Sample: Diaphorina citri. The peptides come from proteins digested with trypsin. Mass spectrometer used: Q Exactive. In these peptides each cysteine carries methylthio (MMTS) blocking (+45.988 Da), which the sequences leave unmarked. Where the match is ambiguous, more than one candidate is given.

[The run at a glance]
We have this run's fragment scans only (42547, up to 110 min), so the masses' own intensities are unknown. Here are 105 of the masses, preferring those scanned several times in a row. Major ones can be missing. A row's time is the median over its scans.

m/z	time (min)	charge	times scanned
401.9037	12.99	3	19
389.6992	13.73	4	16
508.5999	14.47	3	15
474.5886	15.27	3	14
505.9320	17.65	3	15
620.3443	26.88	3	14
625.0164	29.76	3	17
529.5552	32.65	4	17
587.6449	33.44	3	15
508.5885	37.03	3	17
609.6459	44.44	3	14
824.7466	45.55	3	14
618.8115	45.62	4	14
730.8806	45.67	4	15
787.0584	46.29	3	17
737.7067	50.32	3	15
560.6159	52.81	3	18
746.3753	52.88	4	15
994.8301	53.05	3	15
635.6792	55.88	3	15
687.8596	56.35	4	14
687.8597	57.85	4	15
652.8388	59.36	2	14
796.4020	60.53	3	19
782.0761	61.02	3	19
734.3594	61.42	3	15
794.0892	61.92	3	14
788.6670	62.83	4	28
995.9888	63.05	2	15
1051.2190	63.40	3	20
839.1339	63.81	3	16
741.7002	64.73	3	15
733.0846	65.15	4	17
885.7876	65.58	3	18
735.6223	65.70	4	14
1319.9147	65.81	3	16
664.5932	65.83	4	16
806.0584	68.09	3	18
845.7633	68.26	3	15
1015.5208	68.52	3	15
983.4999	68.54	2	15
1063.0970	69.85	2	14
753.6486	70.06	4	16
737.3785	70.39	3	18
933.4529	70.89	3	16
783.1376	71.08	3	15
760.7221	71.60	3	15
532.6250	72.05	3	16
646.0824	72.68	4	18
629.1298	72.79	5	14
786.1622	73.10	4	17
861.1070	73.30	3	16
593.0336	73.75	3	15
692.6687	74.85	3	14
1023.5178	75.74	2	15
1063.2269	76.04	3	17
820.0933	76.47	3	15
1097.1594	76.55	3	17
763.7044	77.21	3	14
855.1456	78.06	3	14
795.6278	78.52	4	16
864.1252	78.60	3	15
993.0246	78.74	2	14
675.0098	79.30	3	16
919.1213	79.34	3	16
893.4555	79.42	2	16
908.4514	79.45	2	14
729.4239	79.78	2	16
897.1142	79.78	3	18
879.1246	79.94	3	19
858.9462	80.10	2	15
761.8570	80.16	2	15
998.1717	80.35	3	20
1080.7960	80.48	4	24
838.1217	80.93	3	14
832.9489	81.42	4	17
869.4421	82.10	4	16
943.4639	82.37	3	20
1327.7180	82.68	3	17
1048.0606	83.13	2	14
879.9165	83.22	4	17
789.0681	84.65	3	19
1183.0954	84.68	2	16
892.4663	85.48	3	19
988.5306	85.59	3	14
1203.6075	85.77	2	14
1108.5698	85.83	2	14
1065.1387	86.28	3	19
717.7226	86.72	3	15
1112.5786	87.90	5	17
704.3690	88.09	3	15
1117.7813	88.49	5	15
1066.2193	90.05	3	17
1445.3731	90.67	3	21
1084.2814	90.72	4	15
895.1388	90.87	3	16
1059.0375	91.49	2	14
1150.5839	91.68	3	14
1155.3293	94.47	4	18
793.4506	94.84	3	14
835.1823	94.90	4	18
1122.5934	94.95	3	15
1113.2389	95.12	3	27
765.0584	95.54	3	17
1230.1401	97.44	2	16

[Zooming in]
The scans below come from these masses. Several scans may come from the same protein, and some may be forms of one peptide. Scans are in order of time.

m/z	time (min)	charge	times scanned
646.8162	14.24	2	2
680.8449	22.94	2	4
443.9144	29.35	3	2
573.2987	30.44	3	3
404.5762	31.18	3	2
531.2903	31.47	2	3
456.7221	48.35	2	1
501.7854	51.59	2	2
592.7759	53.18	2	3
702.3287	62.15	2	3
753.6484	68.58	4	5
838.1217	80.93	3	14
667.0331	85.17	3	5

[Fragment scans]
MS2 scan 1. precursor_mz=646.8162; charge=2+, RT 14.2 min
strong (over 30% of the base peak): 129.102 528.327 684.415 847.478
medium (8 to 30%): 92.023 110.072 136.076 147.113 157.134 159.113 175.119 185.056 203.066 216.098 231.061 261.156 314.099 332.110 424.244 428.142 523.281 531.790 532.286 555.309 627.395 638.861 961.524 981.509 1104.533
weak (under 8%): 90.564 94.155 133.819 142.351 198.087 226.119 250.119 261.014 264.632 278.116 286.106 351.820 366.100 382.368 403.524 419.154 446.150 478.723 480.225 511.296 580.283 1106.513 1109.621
Putative IDs:
* DDTNYGVPQKR (confident)
Matched peaks: 528.327 [y4], 684.415 [y6], 847.478 [y7], 231.061 [b2], 175.119 [y1], 216.098 [int(TN)], 961.524 [y8], 332.110 [b3], 627.395 [y5], 531.790 [y9(2+)], 424.244 [y7(2+)], 314.099 [b3-H2O], 203.066 [a2], 136.076 [imm(Y)], 523.281 [y9-NH3(2+)], 428.142 [b4-H2O], 278.116 [int(NY)], 226.119 [int(PQ)], 511.296 [y4-NH3], 446.150 [b4], 250.119 [int(NY-CO)], 198.087 [int(TN-H2O)]

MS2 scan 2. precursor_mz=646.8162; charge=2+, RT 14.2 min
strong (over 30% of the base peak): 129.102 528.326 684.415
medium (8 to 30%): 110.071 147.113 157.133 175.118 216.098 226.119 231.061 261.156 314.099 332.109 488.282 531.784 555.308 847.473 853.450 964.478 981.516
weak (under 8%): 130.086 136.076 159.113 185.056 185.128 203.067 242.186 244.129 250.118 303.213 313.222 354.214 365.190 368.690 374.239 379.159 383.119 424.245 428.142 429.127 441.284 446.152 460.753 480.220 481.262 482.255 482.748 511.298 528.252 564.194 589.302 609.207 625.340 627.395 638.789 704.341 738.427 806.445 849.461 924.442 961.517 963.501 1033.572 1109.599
The same precursor as scan 1 and at about the same time. Recurring here: scan 1's y1, y4, y5, y6, y7, y7(2+), y8 and y9(2+).
Putative IDs:
* DDTNYGVPQKR (confident)
Matched peaks: 528.326 [y4], 684.415 [y6], 231.061 [b2], 847.473 [y7], 175.118 [y1], 226.119 [int(PQ)], 216.098 [int(TN)], 314.099 [b3-H2O], 332.109 [b3], 531.784 [y9(2+)], 428.142 [b4-H2O], 203.067 [a2], 511.298 [y4-NH3], 961.517 [y8], 446.152 [b4], 136.076 [imm(Y)], 609.207 [b5], 303.213 [y2], 354.214 [int(PQK)], 481.262 [y8(2+)], 589.302 [y10(2+)], 424.245 [y7(2+)], 429.127 [b4-NH3], 379.159 [int(TNY)], 627.395 [y5]
Likely co-fragmented peptide: ALKQDLHNINK (2+), giving 147.113 [y1], 185.128 [b2], 261.156 [y2], 313.222 [b3], 374.239 [y3], 441.284 [b4], 488.282 [y4], 625.340 [y5], 738.427 [y6], 853.450 [y7], 981.516 [y8], 1033.572 [b9], 1109.599 [y9]

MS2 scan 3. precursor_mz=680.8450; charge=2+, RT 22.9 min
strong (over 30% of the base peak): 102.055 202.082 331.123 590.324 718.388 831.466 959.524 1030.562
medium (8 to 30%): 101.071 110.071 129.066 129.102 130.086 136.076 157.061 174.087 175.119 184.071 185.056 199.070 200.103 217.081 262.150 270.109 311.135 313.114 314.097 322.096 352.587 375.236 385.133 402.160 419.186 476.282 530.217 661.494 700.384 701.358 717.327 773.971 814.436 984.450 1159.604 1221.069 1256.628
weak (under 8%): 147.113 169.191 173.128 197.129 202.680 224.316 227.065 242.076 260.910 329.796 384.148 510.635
Putative IDs:
* NSEAQIQNTISR (confident)
Matched peaks: 718.388 [y6], 831.466 [y7], 959.524 [y8], 202.082 [b2], 1030.562 [y9], 331.123 [b3], 590.324 [y5], 102.055 [imm(E)], 262.150 [y2], 174.087 [a2], 313.114 [b3-H2O], 175.119 [y1], 476.282 [y4], 200.103 [int(AQ)], 184.071 [b2-H2O], 402.160 [b4], 314.097 [b3-NH3], 101.071 [imm(Q)], 185.056 [b2-NH3], 1159.604 [y10], 385.133 [b4-NH3], 701.358 [y6-NH3], 217.081 [int(SE)], 530.217 [b5], 375.236 [y3], 199.070 [int(SE-H2O)], 814.436 [y7-NH3], 384.148 [b4-H2O]

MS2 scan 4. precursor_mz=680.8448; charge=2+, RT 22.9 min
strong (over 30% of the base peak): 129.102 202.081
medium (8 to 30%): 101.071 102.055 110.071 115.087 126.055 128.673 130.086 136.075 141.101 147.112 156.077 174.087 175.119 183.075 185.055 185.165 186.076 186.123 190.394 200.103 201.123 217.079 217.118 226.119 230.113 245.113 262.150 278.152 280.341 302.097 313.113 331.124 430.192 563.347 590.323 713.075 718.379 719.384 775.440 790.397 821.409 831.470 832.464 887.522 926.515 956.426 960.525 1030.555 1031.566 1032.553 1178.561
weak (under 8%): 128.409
Same precursor as scan 3 and at about the same time. Recurring here: that scan's b2, b3, y1, y2, y5, y6, y7 and y9.
Putative IDs:
* NSEAQIQNTISR (confident)
Matched peaks: 202.081 [b2], 175.119 [y1], 331.124 [b3], 718.379 [y6], 185.055 [b2-NH3], 102.055 [imm(E)], 831.470 [y7], 1031.566 [y9 isotope], 262.150 [y2], 1030.555 [y9], 174.087 [a2], 101.071 [imm(Q)], 590.323 [y5], 313.113 [b3-H2O]

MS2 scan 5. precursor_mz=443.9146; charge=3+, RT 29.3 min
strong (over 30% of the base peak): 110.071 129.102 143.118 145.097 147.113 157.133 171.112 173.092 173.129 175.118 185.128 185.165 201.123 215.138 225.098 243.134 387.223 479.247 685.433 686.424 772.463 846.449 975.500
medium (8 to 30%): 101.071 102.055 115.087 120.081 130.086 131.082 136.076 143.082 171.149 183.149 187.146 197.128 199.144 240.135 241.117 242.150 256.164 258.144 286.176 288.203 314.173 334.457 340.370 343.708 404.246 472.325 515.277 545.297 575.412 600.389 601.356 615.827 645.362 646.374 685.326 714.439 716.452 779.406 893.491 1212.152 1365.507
Putative IDs:
* VAALEAELEKEK (confident)
Matched peaks: 143.118 [a2], 129.102 [y1-H2O], 387.223 [y3-NH3], 171.112 [b2], 147.113 [y1], 975.500 [y8], 846.449 [y7], 479.247 [y8-H2O(2+)], 102.055 [imm(E)], 130.086 [y1-NH3], 646.374 [y5], 404.246 [y3], 515.277 [y4-H2O], 258.144 [y2-H2O], 242.150 [b3], 256.164 [int(AAL)], 615.827 [y11(2+)]

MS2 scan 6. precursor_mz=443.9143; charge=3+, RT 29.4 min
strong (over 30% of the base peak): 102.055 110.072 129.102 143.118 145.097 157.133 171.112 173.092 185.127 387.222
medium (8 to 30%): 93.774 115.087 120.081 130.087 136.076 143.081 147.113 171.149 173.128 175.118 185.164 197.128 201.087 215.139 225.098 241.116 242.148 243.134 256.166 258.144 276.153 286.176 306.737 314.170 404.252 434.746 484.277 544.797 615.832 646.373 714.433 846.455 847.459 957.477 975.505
The same precursor as scan 5 and at about the same time. Recurring here: scan 5's b2, b3, y1, y3, y5, y7, y8 and y11(2+).
Putative IDs:
* VAALEAELEKEK (confident)
Matched peaks: 143.118 [a2], 387.222 [y3-NH3], 129.102 [y1-H2O], 171.112 [b2], 102.055 [imm(E)], 847.459 [y7 isotope], 846.455 [y7], 404.252 [y3], 147.113 [y1], 646.373 [y5], 975.505 [y8], 544.797 [y9(2+)], 314.170 [int(ALE)], 130.087 [y1-NH3], 258.144 [y2-H2O], 615.832 [y11(2+)], 256.166 [int(AAL)], 242.148 [b3], 484.277 [b5], 957.477 [y8-H2O], 276.153 [y2]

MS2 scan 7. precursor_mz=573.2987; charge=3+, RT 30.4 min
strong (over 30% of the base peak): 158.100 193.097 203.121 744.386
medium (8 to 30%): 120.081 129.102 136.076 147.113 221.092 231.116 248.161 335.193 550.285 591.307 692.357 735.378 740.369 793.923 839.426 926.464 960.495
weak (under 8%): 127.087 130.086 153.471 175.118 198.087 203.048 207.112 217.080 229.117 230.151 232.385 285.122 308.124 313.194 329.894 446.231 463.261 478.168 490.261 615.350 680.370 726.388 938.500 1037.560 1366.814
Putative IDs:
* MVEELRPDVVSQSTK (confident)
Matched peaks: 203.121 [a2], 744.386 [y13(2+)], 793.923 [y14(2+)], 692.357 [b12(2+)], 129.102 [y1-H2O], 147.113 [y1], 231.116 [b2], 960.495 [y9], 335.193 [y3], 248.161 [y2], 740.369 [b6-H2O], 550.285 [y5], 735.378 [y13-H2O(2+)], 130.086 [y1-NH3], 615.350 [y11(2+)], 446.231 [y4-NH3], 229.117 [int(VE)], 230.151 [y2-H2O]

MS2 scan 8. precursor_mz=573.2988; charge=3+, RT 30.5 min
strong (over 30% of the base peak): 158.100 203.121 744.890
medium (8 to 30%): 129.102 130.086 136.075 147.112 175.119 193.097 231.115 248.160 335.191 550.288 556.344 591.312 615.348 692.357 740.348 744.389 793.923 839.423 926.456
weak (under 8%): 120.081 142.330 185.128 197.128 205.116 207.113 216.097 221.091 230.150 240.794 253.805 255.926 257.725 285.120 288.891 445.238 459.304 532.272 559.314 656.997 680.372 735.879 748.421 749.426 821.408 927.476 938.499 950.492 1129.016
Same precursor as scan 7 and at about the same time. The peaks in common include that scan's b12(2+), y1, y2, y3, y5, y11(2+), y13(2+) and y14(2+).
Putative IDs:
* MVEELRPDVVSQSTK (confident)
Matched peaks: 203.121 [a2], 744.890 [y13(2+) isotope], 744.389 [y13(2+)], 692.357 [b12(2+)], 129.102 [y1-H2O], 231.115 [b2], 335.191 [y3], 793.923 [y14(2+)], 147.112 [y1], 130.086 [y1-NH3], 550.288 [y5], 248.160 [y2], 615.348 [y11(2+)], 216.097 [int(SQ)], 735.879 [b13(2+)], 748.421 [y7], 532.272 [y5-H2O], 445.238 [y4-H2O], 230.150 [y2-H2O]

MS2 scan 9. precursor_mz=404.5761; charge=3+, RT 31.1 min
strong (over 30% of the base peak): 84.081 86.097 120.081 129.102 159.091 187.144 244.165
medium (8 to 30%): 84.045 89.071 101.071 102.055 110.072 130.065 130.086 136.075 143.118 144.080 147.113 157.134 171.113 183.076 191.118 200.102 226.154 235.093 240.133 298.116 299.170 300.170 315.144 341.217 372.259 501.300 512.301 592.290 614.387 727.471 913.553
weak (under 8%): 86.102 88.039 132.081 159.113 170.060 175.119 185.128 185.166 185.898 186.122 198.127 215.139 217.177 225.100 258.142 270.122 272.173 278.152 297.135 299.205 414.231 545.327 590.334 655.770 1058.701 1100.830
Putative IDs:
* VAQWLIEKPK (confident)
Matched peaks: 86.097 [imm(L/I)], 129.102 [y1-H2O], 84.081 [imm(K-NH3)], 244.165 [y2], 159.091 [imm(W)], 143.118 [a2], 147.113 [y1], 101.071 [imm(Q)], 84.045 [imm(E-H2O)], 130.086 [y1-NH3], 171.113 [b2], 614.387 [y5], 501.300 [y4], 226.154 [y2-H2O], 913.553 [y7], 299.170 [b3], 372.259 [y3], 102.055 [imm(E)], 512.301 [y8-H2O(2+)], 727.471 [y6]

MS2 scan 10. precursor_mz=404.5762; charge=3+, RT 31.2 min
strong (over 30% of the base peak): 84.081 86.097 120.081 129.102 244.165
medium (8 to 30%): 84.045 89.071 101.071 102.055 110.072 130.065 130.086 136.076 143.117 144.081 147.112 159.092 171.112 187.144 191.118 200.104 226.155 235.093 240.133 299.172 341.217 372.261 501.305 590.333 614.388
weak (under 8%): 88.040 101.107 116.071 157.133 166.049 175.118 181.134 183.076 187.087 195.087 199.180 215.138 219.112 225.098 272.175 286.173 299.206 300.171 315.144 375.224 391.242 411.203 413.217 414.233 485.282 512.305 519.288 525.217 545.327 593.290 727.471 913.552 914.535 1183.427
The same precursor as scan 9 and at about the same time. Recurring here: scan 9's b3, y1, y2, y3, y4, y5, y6 and y7.
Putative IDs:
* VAQWLIEKPK (confident)
Matched peaks: 86.097 [imm(L/I)], 129.102 [y1-H2O], 84.081 [imm(K-NH3)], 244.165 [y2], 147.112 [y1], 143.117 [a2], 159.092 [imm(W)], 84.045 [imm(E-H2O)], 171.112 [b2], 101.071 [imm(Q)], 614.388 [y5], 130.086 [y1-NH3], 102.055 [imm(E)], 226.155 [y2-H2O], 372.261 [y3], 501.305 [y4], 299.172 [b3], 727.471 [y6], 512.305 [y8-H2O(2+)], 913.552 [y7], 101.107 [imm(K)]

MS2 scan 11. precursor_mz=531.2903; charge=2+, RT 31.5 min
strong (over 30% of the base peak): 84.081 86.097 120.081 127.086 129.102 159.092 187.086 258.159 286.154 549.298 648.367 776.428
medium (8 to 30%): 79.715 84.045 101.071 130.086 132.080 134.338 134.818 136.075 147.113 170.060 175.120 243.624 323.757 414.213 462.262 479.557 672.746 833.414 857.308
Putative IDs:
* VWQVSVTSR (confident)
Matched peaks: 776.428 [y7], 648.367 [y6], 549.298 [y5], 258.159 [a2], 286.154 [b2], 159.092 [imm(W)], 101.071 [imm(Q)], 84.045 [imm(Q-NH3)], 414.213 [b3], 175.120 [y1], 462.262 [y4]

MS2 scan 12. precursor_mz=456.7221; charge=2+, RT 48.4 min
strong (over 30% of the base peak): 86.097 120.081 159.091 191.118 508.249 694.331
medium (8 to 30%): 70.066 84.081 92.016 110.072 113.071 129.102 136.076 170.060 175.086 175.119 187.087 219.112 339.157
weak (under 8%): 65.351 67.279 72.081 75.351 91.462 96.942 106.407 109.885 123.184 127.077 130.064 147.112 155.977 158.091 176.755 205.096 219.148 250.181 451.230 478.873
Putative IDs:
* AFWGFER (fairly confident)
Matched peaks: 120.081 [imm(F)], 191.118 [a2], 159.091 [imm(W)], 508.249 [y4], 694.331 [y5], 339.157 [y5-NH3(2+)], 175.119 [y1], 219.112 [b2], 158.091 [y1-NH3], 451.230 [y3], 205.096 [int(GF)]

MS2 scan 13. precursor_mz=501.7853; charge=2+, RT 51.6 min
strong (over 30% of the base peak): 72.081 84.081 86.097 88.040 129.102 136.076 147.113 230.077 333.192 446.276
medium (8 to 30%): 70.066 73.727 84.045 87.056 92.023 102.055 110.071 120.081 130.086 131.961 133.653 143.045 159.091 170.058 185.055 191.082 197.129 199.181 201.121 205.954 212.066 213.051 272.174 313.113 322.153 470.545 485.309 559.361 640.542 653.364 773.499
Putative IDs:
* DNTLIIWK (confident)
Matched peaks: 86.097 [imm(L/I)], 333.192 [y2], 147.113 [y1], 129.102 [y1-H2O], 88.040 [a1], 84.081 [imm(K-NH3)], 446.276 [y3], 230.077 [b2], 559.361 [y4], 130.086 [y1-NH3], 159.091 [imm(W)], 313.113 [b3-H2O], 212.066 [b2-H2O], 213.051 [b2-NH3], 87.056 [imm(N)], 773.499 [y6]

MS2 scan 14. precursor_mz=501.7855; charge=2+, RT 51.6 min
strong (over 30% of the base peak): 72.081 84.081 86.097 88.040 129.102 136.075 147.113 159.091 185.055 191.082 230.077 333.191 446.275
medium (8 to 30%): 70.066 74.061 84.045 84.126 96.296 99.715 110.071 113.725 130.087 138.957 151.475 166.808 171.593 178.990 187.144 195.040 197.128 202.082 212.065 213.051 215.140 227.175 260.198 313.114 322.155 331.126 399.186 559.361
The same precursor as scan 13 and at about the same time. Recurring here: scan 13's b2, y1, y2, y3 and y4.
Putative IDs:
* DNTLIIWK (confident)
Matched peaks: 86.097 [imm(L/I)], 333.191 [y2], 147.113 [y1], 159.091 [imm(W)], 84.081 [imm(K-NH3)], 230.077 [b2], 446.275 [y3], 88.040 [a1], 129.102 [y1-H2O], 213.051 [b2-NH3], 313.114 [b3-H2O], 130.087 [y1-NH3], 227.175 [int(LI)], 559.361 [y4], 202.082 [a2], 212.065 [b2-H2O], 331.126 [b3], 197.128 [int(TL-H2O)], 187.144 [int(TL-CO)], 74.061 [imm(T)], 215.140 [int(TL)]

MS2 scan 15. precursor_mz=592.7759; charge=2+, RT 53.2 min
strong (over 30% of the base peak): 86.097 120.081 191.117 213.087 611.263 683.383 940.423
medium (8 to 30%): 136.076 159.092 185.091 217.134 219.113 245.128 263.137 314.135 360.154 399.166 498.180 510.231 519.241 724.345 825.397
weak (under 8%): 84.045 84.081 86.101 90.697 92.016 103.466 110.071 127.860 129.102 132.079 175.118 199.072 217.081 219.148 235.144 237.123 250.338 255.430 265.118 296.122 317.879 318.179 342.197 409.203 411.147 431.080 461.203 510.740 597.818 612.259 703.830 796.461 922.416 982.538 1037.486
Putative IDs:
* FPDTILSCSR (confident)
Matched peaks: 120.081 [imm(F)], 611.263 [y5], 86.097 [imm(L/I)], 213.087 [int(PD)], 940.423 [y8], 519.241 [y9(2+)], 498.180 [y4], 314.135 [int(PDT)], 825.397 [y7], 217.134 [a2], 724.345 [y6], 510.231 [y9-H2O(2+)], 360.154 [b3], 185.091 [int(PD-CO)], 245.128 [b2], 411.147 [y3], 175.118 [y1], 461.203 [b4], 922.416 [y8-H2O], 296.122 [int(PDT-H2O)], 217.081 [int(DT)], 199.072 [int(DT-H2O)]

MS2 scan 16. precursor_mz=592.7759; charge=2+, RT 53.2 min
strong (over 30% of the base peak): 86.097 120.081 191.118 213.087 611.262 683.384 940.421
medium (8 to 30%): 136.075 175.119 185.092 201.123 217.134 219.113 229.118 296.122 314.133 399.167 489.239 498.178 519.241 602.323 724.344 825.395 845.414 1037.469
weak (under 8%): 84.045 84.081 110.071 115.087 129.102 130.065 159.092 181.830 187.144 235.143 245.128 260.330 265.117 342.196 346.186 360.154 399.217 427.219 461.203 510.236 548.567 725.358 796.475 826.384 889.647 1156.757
The same precursor as scan 15 and at about the same time. The peaks in common include scan 15's b4, y1, y4, y5, y6, y7, y8 and y9(2+).
Putative IDs:
* FPDTILSCSR (confident)
Matched peaks: 120.081 [imm(F)], 86.097 [imm(L/I)], 611.262 [y5], 213.087 [int(PD)], 940.421 [y8], 498.178 [y4], 825.395 [y7], 314.133 [int(PDT)], 724.344 [y6], 519.241 [y9(2+)], 201.123 [int(LS)], 217.134 [a2], 296.122 [int(PDT-H2O)], 185.092 [int(PD-CO)], 175.119 [y1], 1037.469 [y9], 427.219 [int(PDTI)], 245.128 [b2], 360.154 [b3], 510.236 [y9-H2O(2+)], 461.203 [b4]

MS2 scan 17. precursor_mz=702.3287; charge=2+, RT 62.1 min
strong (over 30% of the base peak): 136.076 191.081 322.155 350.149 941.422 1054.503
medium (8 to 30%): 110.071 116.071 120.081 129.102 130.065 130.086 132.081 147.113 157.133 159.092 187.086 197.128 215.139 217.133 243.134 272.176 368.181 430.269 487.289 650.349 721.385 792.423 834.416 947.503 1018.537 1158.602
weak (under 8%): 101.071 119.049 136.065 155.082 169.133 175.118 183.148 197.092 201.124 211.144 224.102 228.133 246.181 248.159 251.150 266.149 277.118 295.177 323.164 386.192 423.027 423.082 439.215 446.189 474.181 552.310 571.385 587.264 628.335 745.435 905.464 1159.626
Putative IDs:
* YWLCAAYGPSVK (confident)
Matched peaks: 136.076 [imm(Y)], 350.149 [b2], 322.155 [a2], 1054.503 [y10], 941.422 [y9], 487.289 [y5], 430.269 [y4], 129.102 [y1-H2O], 650.349 [y6], 792.423 [y8], 159.092 [imm(W)], 721.385 [y7], 147.113 [y1], 130.086 [y1-NH3], 246.181 [y2], 155.082 [int(GP)]

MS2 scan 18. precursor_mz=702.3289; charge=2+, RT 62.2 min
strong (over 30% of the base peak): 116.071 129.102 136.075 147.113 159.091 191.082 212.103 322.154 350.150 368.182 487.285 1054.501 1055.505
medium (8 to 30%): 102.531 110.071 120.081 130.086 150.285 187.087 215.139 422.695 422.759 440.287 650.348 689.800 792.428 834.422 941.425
The same precursor as scan 17 and at about the same time. Shared peaks include that scan's b2, y1, y5, y6, y8, y9 and y10.
Putative IDs:
* YWLCAAYGPSVK (confident)
Matched peaks: 136.075 [imm(Y)], 322.154 [a2], 350.150 [b2], 1055.505 [y10 isotope], 129.102 [y1-H2O], 487.285 [y5], 159.091 [imm(W)], 1054.501 [y10], 147.113 [y1], 941.425 [y9], 792.428 [y8], 650.348 [y6], 130.086 [y1-NH3]

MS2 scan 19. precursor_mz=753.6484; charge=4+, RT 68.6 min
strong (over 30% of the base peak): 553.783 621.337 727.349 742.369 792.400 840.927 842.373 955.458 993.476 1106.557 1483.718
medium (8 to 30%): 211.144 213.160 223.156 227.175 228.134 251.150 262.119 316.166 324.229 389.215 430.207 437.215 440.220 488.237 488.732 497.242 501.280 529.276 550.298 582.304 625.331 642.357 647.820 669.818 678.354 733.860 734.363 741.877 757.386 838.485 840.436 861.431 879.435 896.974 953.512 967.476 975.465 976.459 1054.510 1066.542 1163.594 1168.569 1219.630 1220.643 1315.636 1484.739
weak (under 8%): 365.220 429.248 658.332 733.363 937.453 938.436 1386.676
Putative IDs: none found

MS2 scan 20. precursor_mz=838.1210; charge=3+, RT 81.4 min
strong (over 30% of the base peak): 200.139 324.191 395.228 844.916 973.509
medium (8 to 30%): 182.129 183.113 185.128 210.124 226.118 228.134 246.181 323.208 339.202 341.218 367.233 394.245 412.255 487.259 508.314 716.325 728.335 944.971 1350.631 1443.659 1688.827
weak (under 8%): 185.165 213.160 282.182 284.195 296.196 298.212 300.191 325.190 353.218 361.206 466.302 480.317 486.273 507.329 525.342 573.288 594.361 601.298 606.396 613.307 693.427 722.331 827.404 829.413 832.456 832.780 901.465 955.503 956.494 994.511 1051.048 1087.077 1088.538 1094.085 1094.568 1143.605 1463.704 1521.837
Putative IDs: unassigned

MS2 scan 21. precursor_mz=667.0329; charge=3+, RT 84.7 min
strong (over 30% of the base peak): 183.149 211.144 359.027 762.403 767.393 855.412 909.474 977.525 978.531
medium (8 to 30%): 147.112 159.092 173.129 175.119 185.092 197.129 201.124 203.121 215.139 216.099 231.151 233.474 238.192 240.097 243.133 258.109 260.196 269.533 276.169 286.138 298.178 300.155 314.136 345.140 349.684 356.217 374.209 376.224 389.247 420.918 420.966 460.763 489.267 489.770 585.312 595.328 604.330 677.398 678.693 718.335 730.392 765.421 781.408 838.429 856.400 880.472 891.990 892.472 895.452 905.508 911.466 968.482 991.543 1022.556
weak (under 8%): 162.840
Putative IDs: no confident match

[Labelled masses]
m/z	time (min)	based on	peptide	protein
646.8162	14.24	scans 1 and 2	DDTNYGVPQKR	Small ribosomal subunit protein RACK1 (A0A1S3D6L1)
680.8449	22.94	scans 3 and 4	NSEAQIQNTISR	TPPP family protein CG45057 (A0A1S3DFH9)
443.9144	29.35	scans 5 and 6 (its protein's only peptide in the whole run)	VAALEAELEKEK	DNA ligase 1 (A0A1S3DL76) (rests on one peptide)
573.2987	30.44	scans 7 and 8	MVEELRPDVVSQSTK	Small ribosomal subunit protein RACK1 (A0A1S3D6L1)
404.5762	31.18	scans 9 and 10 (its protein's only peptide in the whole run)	VAQWLIEKPK	Adenosine kinase (A0A3Q0J4Z2) (rests on one peptide)
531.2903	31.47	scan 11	VWQVSVTSR	Small ribosomal subunit protein RACK1 (A0A1S3D6L1)
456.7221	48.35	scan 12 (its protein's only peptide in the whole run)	AFWGFER	Uncharacterized protein LOC103509680 (A0A3Q0IYK0) (rests on one peptide)
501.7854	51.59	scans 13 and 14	DNTLIIWK	Small ribosomal subunit protein RACK1 (A0A1S3D6L1)
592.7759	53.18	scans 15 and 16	FPDTILSCSR	Small ribosomal subunit protein RACK1 (A0A1S3D6L1)
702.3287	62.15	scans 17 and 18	YWLCAAYGPSVK	Small ribosomal subunit protein RACK1 (A0A1S3D6L1)
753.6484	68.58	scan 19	unknown	-
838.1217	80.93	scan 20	unknown	-
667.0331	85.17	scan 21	unknown	-

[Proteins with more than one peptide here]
- Scans 1, 2, 7, 8, 11, 13, 14, 15, 16, 17 and 18: 6 peptides of Small ribosomal subunit protein RACK1 (LOC103512534, A0A1S3D6L1). These scans cover residues 28-45, 49-59, 247-258, 267-281 and 310-318 of its 320 residues.